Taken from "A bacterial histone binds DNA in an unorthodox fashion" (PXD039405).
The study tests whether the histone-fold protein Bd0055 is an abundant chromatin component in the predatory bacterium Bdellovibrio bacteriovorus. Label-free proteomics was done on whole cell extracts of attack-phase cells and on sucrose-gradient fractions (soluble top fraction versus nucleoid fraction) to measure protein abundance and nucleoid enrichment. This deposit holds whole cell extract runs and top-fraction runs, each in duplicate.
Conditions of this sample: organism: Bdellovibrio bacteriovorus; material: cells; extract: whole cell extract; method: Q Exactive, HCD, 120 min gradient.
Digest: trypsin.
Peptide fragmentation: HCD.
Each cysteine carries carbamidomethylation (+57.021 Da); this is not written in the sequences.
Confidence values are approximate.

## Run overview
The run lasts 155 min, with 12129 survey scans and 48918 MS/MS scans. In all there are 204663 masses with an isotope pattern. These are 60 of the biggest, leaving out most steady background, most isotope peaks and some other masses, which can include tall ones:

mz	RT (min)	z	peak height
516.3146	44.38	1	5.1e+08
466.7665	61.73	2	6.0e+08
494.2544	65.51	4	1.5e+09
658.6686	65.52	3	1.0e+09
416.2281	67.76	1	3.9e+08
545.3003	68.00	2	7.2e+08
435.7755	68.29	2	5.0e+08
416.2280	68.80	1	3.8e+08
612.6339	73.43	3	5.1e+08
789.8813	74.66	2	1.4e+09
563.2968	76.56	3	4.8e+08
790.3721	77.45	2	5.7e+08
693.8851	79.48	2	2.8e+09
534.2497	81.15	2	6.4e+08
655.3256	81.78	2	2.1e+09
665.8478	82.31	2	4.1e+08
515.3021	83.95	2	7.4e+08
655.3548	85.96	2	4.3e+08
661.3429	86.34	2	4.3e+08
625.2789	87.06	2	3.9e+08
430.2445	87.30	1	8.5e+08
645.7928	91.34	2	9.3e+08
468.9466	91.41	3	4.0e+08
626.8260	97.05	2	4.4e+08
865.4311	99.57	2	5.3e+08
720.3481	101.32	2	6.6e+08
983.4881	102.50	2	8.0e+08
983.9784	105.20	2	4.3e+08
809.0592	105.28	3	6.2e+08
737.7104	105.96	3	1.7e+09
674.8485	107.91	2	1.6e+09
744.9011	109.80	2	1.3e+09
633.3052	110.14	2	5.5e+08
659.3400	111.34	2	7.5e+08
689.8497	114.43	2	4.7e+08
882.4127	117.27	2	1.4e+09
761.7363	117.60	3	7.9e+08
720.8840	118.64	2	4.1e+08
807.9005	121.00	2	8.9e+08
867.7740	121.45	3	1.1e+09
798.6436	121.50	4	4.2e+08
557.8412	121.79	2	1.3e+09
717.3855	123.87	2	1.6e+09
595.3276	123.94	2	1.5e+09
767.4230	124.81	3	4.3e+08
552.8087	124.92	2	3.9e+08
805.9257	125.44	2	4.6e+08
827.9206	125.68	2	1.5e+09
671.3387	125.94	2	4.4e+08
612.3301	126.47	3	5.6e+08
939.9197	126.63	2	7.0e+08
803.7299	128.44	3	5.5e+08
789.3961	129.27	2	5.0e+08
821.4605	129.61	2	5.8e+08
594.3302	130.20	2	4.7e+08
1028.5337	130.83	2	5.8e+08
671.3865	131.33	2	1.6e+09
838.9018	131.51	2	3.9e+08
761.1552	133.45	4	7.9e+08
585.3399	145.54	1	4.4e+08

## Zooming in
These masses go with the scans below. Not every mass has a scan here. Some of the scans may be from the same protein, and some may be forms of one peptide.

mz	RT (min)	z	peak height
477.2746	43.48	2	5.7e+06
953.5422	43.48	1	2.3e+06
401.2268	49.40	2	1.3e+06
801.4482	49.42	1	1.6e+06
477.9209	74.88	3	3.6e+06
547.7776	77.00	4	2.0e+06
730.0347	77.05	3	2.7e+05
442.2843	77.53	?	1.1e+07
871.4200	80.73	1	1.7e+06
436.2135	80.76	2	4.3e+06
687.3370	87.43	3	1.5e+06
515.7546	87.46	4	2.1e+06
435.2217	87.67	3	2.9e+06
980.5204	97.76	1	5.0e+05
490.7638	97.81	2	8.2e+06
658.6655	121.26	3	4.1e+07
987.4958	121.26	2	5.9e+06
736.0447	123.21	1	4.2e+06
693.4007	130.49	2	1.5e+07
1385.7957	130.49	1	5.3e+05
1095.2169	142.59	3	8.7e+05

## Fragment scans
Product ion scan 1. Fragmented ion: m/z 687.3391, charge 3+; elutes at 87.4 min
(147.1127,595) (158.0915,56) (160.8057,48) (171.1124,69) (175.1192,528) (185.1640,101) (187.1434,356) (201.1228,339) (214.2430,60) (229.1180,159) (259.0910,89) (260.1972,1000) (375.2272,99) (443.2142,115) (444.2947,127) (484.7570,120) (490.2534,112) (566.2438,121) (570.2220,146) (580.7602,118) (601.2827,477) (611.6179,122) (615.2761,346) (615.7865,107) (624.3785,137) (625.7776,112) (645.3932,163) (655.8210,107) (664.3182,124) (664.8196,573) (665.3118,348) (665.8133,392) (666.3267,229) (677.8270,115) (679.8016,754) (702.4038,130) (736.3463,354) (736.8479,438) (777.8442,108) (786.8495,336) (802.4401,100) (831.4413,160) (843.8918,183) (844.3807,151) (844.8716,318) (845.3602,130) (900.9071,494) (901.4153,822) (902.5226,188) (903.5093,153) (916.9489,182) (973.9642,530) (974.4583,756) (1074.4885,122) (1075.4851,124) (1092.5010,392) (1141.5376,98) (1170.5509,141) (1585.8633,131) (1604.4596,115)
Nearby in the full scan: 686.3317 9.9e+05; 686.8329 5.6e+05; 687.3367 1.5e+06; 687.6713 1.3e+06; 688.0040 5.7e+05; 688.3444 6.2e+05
Leading candidate: IDEENRFSTHELVDDLK
ID confidence: almost certain
Protein: Mpl protein (mpl, Q6MLQ5)
Fragment matches:
147.1127 y1
201.1228 a2
229.1180 b2
260.1972 y2
375.2272 y3
443.2142 LVDD internal
484.7570 y8++
490.2534 y4
615.2761 b10++
679.8016 b11++
702.4038 y6
736.3463 b12++
736.8479 b12++ iso1
831.4413 y7
900.9071 b15++
901.4153 b15++ iso1
973.9642 y16++
974.4583 y16++ iso1
1074.4885 b9-H2O
1075.4851 b9-NH3
1092.5010 b9

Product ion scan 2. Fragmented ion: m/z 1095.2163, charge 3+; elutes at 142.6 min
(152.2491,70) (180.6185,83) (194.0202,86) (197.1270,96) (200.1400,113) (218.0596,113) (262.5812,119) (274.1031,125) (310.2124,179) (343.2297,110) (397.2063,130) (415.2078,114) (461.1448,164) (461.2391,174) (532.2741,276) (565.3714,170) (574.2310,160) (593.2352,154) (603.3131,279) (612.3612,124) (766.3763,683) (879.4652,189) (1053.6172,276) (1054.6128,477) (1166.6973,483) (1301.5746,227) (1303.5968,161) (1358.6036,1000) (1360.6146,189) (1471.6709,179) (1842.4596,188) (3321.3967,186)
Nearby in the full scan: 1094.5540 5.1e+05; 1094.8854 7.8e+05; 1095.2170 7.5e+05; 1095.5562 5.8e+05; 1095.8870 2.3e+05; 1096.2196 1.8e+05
Leading candidate: no peptide assigned

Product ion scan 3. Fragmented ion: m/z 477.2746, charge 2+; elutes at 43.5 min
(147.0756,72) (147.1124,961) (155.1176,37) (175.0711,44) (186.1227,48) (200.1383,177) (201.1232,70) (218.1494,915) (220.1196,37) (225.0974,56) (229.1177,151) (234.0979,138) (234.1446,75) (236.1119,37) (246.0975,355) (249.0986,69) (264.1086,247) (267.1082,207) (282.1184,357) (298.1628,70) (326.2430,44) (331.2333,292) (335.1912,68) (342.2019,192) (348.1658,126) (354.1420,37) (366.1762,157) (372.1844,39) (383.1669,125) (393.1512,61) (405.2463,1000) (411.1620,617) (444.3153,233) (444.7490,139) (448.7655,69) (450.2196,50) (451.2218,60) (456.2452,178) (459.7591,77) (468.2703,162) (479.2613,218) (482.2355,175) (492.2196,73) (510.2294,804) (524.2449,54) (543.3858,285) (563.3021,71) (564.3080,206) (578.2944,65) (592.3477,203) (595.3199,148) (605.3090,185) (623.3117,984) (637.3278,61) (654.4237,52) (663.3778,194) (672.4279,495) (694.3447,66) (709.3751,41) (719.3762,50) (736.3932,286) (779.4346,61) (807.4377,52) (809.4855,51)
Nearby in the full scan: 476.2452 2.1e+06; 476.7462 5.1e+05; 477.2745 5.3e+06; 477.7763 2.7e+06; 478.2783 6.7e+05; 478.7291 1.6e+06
Leading candidate: GSHEVLLAK
ID confidence: almost certain
Protein: Mpl protein (mpl, Q6MLQ5)
Fragment matches:
147.1124 y1
200.1383 y2-H2O
201.1232 y2-NH3
218.1494 y2
225.0974 SH internal
229.1177 EV internal
249.0986 HE-H2O internal
264.1086 b3-H2O
267.1082 HE internal
282.1184 b3
326.2430 VLL internal
331.2333 y3
342.2019 EVL internal
348.1658 HEV-H2O internal
354.1420 SHE internal
366.1762 HEV internal
383.1669 a4
393.1512 b4-H2O
405.2463 y7++
411.1620 b4
444.3153 y4
448.7655 y8++
468.2703 p-H2O++
479.2613 HEVL internal
482.2355 a5
492.2196 b5-H2O
510.2294 b5
543.3858 y5
595.3199 a6
605.3090 b6-H2O
623.3117 b6
672.4279 y6
736.3932 b7
779.4346 a8
807.4377 b8
809.4855 y7

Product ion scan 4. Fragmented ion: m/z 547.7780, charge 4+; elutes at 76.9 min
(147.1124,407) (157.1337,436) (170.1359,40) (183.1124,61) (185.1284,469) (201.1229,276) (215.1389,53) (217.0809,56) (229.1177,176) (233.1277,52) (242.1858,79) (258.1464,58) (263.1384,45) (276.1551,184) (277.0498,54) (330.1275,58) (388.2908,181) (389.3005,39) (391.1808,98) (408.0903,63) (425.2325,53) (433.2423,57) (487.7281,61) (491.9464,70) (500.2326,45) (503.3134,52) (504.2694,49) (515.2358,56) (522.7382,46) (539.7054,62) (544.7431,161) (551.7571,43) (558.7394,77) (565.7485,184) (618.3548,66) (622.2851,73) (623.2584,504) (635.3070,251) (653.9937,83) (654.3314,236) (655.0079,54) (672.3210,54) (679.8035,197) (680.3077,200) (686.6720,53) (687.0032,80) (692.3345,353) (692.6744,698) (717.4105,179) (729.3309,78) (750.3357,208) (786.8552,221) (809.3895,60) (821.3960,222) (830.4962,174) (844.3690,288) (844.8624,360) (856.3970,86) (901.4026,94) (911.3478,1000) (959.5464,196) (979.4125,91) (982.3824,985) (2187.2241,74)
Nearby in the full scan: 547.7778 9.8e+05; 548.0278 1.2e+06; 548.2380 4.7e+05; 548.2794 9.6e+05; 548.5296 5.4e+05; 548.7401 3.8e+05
Compared with scan 1, the neutral mass is about 128.09 Da heavier. Shared peaks include that scan's b2, b11++ and y1. Shifted by that mass: that scan's y2 to 388.2908 (y3 here), y3 to 503.3134 (y4 here), y4 to 618.3548 (y5 here), y6 to 830.4962 (y7 here), y7 to 959.5464 (y8 here).
Leading candidate: IDEENRFSTHELVDDLKK
ID confidence: almost certain
Protein: Mpl protein (mpl, Q6MLQ5)
Fragment matches:
147.1124 y1
201.1229 a2
229.1177 b2
330.1275 VDD internal
388.2908 y3
503.3134 y4
618.3548 y5
653.9937 y16+++
679.8035 b11++
680.3077 b11++ iso1
692.3345 y17+++
692.6744 y17+++ iso1
717.4105 y6
830.4962 y7
959.5464 y8

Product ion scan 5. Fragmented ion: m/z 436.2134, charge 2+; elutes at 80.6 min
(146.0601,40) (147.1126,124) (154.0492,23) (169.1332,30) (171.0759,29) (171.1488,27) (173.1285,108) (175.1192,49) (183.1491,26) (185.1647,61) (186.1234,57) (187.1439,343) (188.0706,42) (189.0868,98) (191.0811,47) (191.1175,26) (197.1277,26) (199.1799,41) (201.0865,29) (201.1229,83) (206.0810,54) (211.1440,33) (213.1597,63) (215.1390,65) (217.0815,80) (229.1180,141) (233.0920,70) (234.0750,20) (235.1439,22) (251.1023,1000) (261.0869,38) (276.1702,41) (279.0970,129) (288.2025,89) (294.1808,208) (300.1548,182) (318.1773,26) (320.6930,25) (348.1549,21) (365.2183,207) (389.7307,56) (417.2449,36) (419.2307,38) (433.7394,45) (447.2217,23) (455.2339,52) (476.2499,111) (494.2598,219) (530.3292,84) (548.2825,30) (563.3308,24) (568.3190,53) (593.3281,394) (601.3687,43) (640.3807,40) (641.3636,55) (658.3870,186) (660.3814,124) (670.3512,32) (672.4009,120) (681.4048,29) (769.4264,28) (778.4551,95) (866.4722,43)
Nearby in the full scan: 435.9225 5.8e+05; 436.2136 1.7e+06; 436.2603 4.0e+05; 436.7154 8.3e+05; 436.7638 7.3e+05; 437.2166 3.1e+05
Leading candidate: DYVEAFK
ID confidence: almost certain
Protein: Mpl protein (mpl, Q6MLQ5)
Fragment matches:
147.1126 y1
201.0865 EA internal
229.1180 VE internal
251.1023 a2
261.0869 b2-H2O
276.1702 y2-H2O
279.0970 b2
294.1808 y2
300.1548 VEA internal
348.1549 EAF internal
365.2183 y3
447.2217 VEAF internal
476.2499 y4-H2O
494.2598 y4
593.3281 y5
Likely interfering peptide: SLAAIEIR (2+), giving y1 175.1192, b2 201.1229, y2 288.2025, y3 417.2449, y4 530.3292, y5 601.3687, y6 672.4009

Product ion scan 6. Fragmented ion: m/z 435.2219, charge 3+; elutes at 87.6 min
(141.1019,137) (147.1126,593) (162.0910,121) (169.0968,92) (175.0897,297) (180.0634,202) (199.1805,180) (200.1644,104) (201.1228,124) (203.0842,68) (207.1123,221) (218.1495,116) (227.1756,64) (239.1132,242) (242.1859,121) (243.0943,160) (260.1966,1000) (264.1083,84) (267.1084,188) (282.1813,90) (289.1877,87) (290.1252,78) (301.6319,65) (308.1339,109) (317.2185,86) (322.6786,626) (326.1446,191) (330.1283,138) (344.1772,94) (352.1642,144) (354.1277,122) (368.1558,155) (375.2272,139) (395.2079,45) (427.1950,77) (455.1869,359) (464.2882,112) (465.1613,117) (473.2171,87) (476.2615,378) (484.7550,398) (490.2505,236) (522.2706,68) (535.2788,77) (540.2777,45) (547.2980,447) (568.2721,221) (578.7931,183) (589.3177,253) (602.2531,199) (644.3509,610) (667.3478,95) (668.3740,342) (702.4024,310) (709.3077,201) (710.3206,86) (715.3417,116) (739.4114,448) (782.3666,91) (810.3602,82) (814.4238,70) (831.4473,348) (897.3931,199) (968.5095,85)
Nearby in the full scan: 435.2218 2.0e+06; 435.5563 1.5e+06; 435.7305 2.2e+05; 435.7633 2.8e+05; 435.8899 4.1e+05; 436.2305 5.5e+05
Against scan 1, the neutral mass is about 756.35 Da lighter. Recurring here: scan 1's y1, y2, y3, y4, y6, y7 and y8++. Moved by the same mass, divided by the ion's charge: scan 1's b11++ to 301.6319 (b5++ here).
Leading candidate: FSTHELVDDLK
ID confidence: almost certain
Protein: Mpl protein (mpl, Q6MLQ5)
Fragment matches:
147.1126 y1
207.1123 a2
242.1859 y2-H2O
260.1966 y2
301.6319 b5++
308.1339 STH-H2O internal
326.1446 STH internal
330.1283 VDD internal
368.1558 THE internal
375.2272 y3
455.1869 STHE internal
473.2171 b4
484.7550 y8++
490.2505 y4
535.2788 y9++
578.7931 y10++
589.3177 y5
602.2531 b5
702.4024 y6
715.3417 b6
831.4473 y7
968.5095 y8

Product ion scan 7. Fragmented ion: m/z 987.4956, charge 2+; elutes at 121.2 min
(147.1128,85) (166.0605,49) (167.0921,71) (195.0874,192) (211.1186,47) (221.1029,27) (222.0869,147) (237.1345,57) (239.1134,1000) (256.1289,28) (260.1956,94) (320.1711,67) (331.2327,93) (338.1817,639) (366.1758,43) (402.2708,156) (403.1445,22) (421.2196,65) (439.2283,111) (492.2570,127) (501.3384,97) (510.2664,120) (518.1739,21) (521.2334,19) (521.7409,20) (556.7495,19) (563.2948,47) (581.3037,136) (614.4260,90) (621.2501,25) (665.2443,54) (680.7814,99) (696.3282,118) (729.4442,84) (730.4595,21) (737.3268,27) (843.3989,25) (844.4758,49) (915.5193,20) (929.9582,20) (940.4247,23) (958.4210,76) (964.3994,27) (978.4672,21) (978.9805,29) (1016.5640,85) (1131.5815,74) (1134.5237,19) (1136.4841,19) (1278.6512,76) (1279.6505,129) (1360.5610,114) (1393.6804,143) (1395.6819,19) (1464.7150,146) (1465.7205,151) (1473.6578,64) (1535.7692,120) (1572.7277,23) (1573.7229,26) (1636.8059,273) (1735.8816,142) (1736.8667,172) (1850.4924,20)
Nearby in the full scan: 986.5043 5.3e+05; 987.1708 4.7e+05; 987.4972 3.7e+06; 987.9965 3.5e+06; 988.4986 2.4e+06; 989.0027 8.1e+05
Leading candidate: THVTAADFDTADDIVAALK
ID confidence: almost certain
Protein: Mpl protein (mpl, Q6MLQ5)
Fragment matches:
147.1128 y1
211.1186 a2
221.1029 b2-H2O
237.1345 HV internal
239.1134 b2
260.1956 y2
320.1711 b3-H2O
331.2327 y3
338.1817 b3
402.2708 y4
403.1445 DTAD internal
421.2196 b4-H2O
439.2283 b4
492.2570 b5-H2O
501.3384 y5
510.2664 b5
521.2334 b10-H2O++
556.7495 b11-H2O++
563.2948 b6-H2O
581.3037 b6
614.4260 y6
680.7814 b13++
696.3282 b7
729.4442 y7
737.3268 b14++
843.3989 b8
844.4758 y8
915.5193 y9
940.4247 b9-H2O
958.4210 b9
978.9805 p-NH3++
1016.5640 y10
1131.5815 y11
1278.6512 y12
1360.5610 b13
1393.6804 y13
1464.7150 y14
1465.7205 y14 iso1
1473.6578 b14
1535.7692 y15
1572.7277 b15
1573.7229 b15 iso1
1636.8059 y16
1735.8816 y17

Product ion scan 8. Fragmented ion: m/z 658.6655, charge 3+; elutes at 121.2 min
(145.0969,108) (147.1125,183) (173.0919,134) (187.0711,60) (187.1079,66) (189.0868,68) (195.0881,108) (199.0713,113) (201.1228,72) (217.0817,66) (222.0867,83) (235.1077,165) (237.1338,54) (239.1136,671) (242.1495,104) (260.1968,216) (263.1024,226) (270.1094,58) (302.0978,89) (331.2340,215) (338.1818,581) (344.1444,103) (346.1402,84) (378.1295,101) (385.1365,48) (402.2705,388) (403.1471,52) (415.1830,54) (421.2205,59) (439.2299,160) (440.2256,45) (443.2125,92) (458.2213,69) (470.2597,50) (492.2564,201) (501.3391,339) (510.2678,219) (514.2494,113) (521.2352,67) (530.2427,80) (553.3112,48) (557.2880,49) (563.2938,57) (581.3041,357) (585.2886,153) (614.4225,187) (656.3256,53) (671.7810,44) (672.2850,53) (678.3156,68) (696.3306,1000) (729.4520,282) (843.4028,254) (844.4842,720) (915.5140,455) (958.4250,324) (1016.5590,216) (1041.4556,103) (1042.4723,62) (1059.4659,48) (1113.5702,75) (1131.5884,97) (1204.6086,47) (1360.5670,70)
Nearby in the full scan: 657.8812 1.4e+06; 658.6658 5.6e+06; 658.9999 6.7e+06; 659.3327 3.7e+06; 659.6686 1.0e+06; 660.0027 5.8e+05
The same neutral mass as scan 7, at another charge and at about the same time. Recurring here: that scan's y4, y5, y6, y7, y8, y9, y10 and y11.
Leading candidate: THVTAADFDTADDIVAALK
ID confidence: almost certain
Protein: Mpl protein (mpl, Q6MLQ5)
Fragment matches:
145.0969 TA-CO internal
147.1125 y1
173.0919 TA internal
187.0711 AD internal
189.0868 DT-CO internal
199.0713 DT-H2O internal
201.1228 VT internal
217.0817 DT internal
235.1077 DF-CO internal
237.1338 HV internal
239.1136 b2
242.1495 VAA internal
260.1968 y2
263.1024 DF internal
302.0978 ADD internal
331.2340 y3
338.1818 b3
344.1444 DDI internal
378.1295 DFD internal
402.2705 y4
403.1471 DTAD internal
415.1830 ADDI internal
421.2205 b4-H2O
439.2299 b4
443.2125 DDIV internal
492.2564 b5-H2O
501.3391 y5
510.2678 b5
521.2352 b10-H2O++
530.2427 b10++
553.3112 a6
557.2880 y11-H2O++
563.2938 b6-H2O
581.3041 b6
614.4225 y6
671.7810 b13-H2O++
672.2850 b13-H2O++ iso1
678.3156 b7-H2O
696.3306 b7
729.4520 y7
843.4028 b8
844.4842 y8
915.5140 y9
958.4250 b9
1016.5590 y10
1041.4556 b10-H2O
1059.4659 b10
1113.5702 y11-H2O
1131.5884 y11
1360.5670 b13

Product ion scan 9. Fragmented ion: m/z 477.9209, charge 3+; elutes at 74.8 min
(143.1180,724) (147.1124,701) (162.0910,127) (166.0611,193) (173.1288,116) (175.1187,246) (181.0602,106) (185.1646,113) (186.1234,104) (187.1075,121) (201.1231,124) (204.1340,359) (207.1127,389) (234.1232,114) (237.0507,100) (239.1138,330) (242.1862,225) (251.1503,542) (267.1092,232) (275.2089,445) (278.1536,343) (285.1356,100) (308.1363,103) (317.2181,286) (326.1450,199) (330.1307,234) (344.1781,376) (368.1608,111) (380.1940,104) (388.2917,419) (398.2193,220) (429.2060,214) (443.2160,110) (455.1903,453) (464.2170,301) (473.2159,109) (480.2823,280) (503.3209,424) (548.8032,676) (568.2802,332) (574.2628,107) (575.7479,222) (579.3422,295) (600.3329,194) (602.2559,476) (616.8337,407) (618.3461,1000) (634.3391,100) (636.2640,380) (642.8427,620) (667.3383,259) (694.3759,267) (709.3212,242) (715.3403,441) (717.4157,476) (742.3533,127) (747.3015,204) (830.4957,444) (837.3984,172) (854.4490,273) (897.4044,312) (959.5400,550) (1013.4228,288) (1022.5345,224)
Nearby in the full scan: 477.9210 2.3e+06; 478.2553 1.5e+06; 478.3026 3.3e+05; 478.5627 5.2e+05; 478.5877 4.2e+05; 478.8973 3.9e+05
Compared with scan 6, the neutral mass is about 128.10 Da heavier. Shared peaks include that scan's b4, b5, b6 and y1. Moved by the same mass: scan 6's y2 to 388.2917 (y3 here), y3 to 503.3209 (y4 here), y4 to 618.3461 (y5 here), y5 to 717.4157 (y6 here), y6 to 830.4957 (y7 here).
Leading candidate: FSTHELVDDLKK
ID confidence: almost certain
Protein: Mpl protein (mpl, Q6MLQ5)
Fragment matches:
147.1124 y1
207.1127 a2
239.1138 TH internal
242.1862 LK internal
267.1092 HE internal
275.2089 y2
308.1363 STH-H2O internal
326.1450 STH internal
330.1307 VDD internal
380.1940 HEL internal
388.2917 y3
443.2160 LVDD internal
455.1903 STHE internal
473.2159 b4
503.3209 y4
548.8032 y9++
574.2628 a5
600.3329 y5-H2O
602.2559 b5
618.3461 y5
642.8427 y11++
715.3403 b6
717.4157 y6
830.4957 y7
959.5400 y8

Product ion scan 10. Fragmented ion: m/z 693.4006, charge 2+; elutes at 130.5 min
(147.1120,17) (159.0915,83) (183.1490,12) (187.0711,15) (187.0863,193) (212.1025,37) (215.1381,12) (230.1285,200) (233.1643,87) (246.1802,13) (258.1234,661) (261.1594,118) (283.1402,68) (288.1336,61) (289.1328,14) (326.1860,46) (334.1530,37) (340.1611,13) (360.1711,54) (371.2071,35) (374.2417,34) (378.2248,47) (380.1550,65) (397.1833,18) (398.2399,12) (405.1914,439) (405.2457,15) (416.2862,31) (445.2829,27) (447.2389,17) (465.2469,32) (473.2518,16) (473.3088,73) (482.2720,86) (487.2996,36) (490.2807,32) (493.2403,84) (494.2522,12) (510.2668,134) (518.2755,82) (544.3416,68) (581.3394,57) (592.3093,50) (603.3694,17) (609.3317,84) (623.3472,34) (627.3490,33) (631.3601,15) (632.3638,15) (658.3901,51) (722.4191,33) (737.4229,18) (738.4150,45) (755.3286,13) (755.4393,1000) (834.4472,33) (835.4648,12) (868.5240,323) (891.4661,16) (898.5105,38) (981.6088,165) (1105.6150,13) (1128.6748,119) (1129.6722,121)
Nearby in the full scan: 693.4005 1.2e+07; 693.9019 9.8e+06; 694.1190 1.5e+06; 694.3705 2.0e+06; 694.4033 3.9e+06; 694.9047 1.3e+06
Leading candidate: AWFLLPNAGGLVK
ID confidence: almost certain
Protein: ABC-type organic solvent transporter, solute-binding periplasmic protein (Bd3120, Q6MIN3)
Fragment matches:
147.1120 y1
159.0915 imm W
212.1025 PN internal
230.1285 a2
233.1643 FL-CO internal
246.1802 y2
258.1234 b2
261.1594 FL internal
283.1402 PNA internal
334.1530 WF internal
340.1611 PNAG internal
374.2417 FLL internal
378.2248 y8++
397.1833 PNAGG internal
405.1914 b3
416.2862 y4
447.2389 WFL internal
473.3088 y5
490.2807 a4
510.2668 PNAGGL internal
518.2755 b4
544.3416 y6
631.3601 b5
658.3901 y7
738.4150 y8-NH3
755.4393 y8
868.5240 y9
981.6088 y10
1128.6748 y11
1129.6722 y11 iso1

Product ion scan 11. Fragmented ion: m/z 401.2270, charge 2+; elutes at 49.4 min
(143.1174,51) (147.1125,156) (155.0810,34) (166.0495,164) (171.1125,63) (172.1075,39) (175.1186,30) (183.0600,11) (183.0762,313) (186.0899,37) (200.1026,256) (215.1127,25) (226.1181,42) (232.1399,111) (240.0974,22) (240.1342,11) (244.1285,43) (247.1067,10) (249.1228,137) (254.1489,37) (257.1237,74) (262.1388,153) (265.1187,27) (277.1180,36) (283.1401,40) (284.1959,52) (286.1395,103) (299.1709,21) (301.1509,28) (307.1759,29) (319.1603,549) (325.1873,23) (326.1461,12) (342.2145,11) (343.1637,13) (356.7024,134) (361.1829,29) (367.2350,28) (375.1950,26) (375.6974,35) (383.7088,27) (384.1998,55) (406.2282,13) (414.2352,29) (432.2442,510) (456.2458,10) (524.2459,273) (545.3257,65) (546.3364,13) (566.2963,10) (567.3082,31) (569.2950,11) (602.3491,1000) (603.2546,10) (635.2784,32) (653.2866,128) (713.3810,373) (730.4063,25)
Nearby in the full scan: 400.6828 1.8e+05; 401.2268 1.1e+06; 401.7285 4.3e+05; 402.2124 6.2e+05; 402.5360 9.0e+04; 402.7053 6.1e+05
Leading candidate: AQGILGDK
ID confidence: almost certain
Protein: ABC-type organic solvent transporter, solute-binding periplasmic protein (Bd3120, Q6MIN3)
Fragment matches:
143.1174 GI-CO internal
147.1125 y1
171.1125 GI internal
172.1075 a2
183.0762 b2-NH3
200.1026 b2
240.0974 b3-NH3
244.1285 y2-H2O
257.1237 b3
262.1388 y2
284.1959 GIL internal
286.1395 LGD internal
299.1709 QGI internal
301.1509 y3-H2O
319.1603 y3
356.7024 y7-H2O++
414.2352 y4-H2O
432.2442 y4
545.3257 y5
602.3491 y6
713.3810 y7-NH3
730.4063 y7

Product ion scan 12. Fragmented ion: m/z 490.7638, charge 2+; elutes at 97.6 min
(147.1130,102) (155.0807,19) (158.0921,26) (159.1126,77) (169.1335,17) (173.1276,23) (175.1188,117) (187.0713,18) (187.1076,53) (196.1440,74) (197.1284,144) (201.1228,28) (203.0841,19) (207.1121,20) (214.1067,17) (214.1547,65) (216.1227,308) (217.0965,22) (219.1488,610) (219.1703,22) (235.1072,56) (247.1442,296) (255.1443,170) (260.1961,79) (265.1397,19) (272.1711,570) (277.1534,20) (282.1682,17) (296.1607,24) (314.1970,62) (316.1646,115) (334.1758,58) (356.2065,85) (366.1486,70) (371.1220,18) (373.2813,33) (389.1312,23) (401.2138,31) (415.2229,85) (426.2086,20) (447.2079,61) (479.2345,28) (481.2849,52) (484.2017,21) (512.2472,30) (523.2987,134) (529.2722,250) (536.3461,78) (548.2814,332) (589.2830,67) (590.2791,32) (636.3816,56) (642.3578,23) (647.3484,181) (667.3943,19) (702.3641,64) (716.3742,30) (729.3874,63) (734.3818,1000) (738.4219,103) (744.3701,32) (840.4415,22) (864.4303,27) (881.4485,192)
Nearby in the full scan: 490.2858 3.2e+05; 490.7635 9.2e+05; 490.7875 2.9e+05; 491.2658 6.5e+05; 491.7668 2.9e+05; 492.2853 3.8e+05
Leading candidate: VFSVFEPR
ID confidence: almost certain
Protein: Mpl protein (mpl, Q6MLQ5)
Fragment matches:
158.0921 y1-NH3
159.1126 SV-CO internal
175.1188 y1
187.1076 SV internal
207.1121 FS-CO internal
217.0965 FS-H2O internal
219.1488 a2
235.1072 FS internal
247.1442 b2
255.1443 y2-NH3
272.1711 y2
316.1646 b3-H2O
334.1758 b3
401.2138 y3
548.2814 y4
647.3484 y5
716.3742 y6-H2O
734.3818 y6
864.4303 y7-NH3
881.4485 y7

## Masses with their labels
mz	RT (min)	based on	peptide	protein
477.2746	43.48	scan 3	GSHEVLLAK	mpl
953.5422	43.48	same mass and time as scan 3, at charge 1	GSHEVLLAK	mpl
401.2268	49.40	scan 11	AQGILGDK	ABC-type organic solvent transporter, solute-binding periplasmic protein (Q6MIN3)
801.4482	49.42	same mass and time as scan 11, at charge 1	AQGILGDK	ABC-type organic solvent transporter, solute-binding periplasmic protein (Q6MIN3)
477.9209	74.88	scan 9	FSTHELVDDLKK	mpl
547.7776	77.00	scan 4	IDEENRFSTHELVDDLKK	mpl
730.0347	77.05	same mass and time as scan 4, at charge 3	IDEENRFSTHELVDDLKK	mpl
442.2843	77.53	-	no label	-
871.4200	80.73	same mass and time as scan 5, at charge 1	DYVEAFK	mpl
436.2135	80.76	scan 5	DYVEAFK	mpl
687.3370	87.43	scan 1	IDEENRFSTHELVDDLK	mpl
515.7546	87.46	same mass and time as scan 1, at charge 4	IDEENRFSTHELVDDLK	mpl
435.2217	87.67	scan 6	FSTHELVDDLK	mpl
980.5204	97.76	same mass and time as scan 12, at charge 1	VFSVFEPR	mpl
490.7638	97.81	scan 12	VFSVFEPR	mpl
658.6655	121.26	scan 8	THVTAADFDTADDIVAALK	mpl
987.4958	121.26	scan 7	THVTAADFDTADDIVAALK	mpl
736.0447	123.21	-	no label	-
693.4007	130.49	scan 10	AWFLLPNAGGLVK	ABC-type organic solvent transporter, solute-binding periplasmic protein (Q6MIN3)
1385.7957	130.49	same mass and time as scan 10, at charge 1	AWFLLPNAGGLVK	ABC-type organic solvent transporter, solute-binding periplasmic protein (Q6MIN3)
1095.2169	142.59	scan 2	no label	-

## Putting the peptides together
- Scans 1, 3, 4, 5, 6, 7, 8, 9 and 12: 8 peptides of Mpl protein (mpl, Q6MLQ5). These scans cover residues 345-352, 364-379 and 386-422 of its 451 residues.
- Scans 10 and 11: 2 peptides of ABC-type organic solvent transporter, solute-binding periplasmic protein (Bd3120, Q6MIN3). These scans cover residues 42-54 and 100-107 of its 458 residues.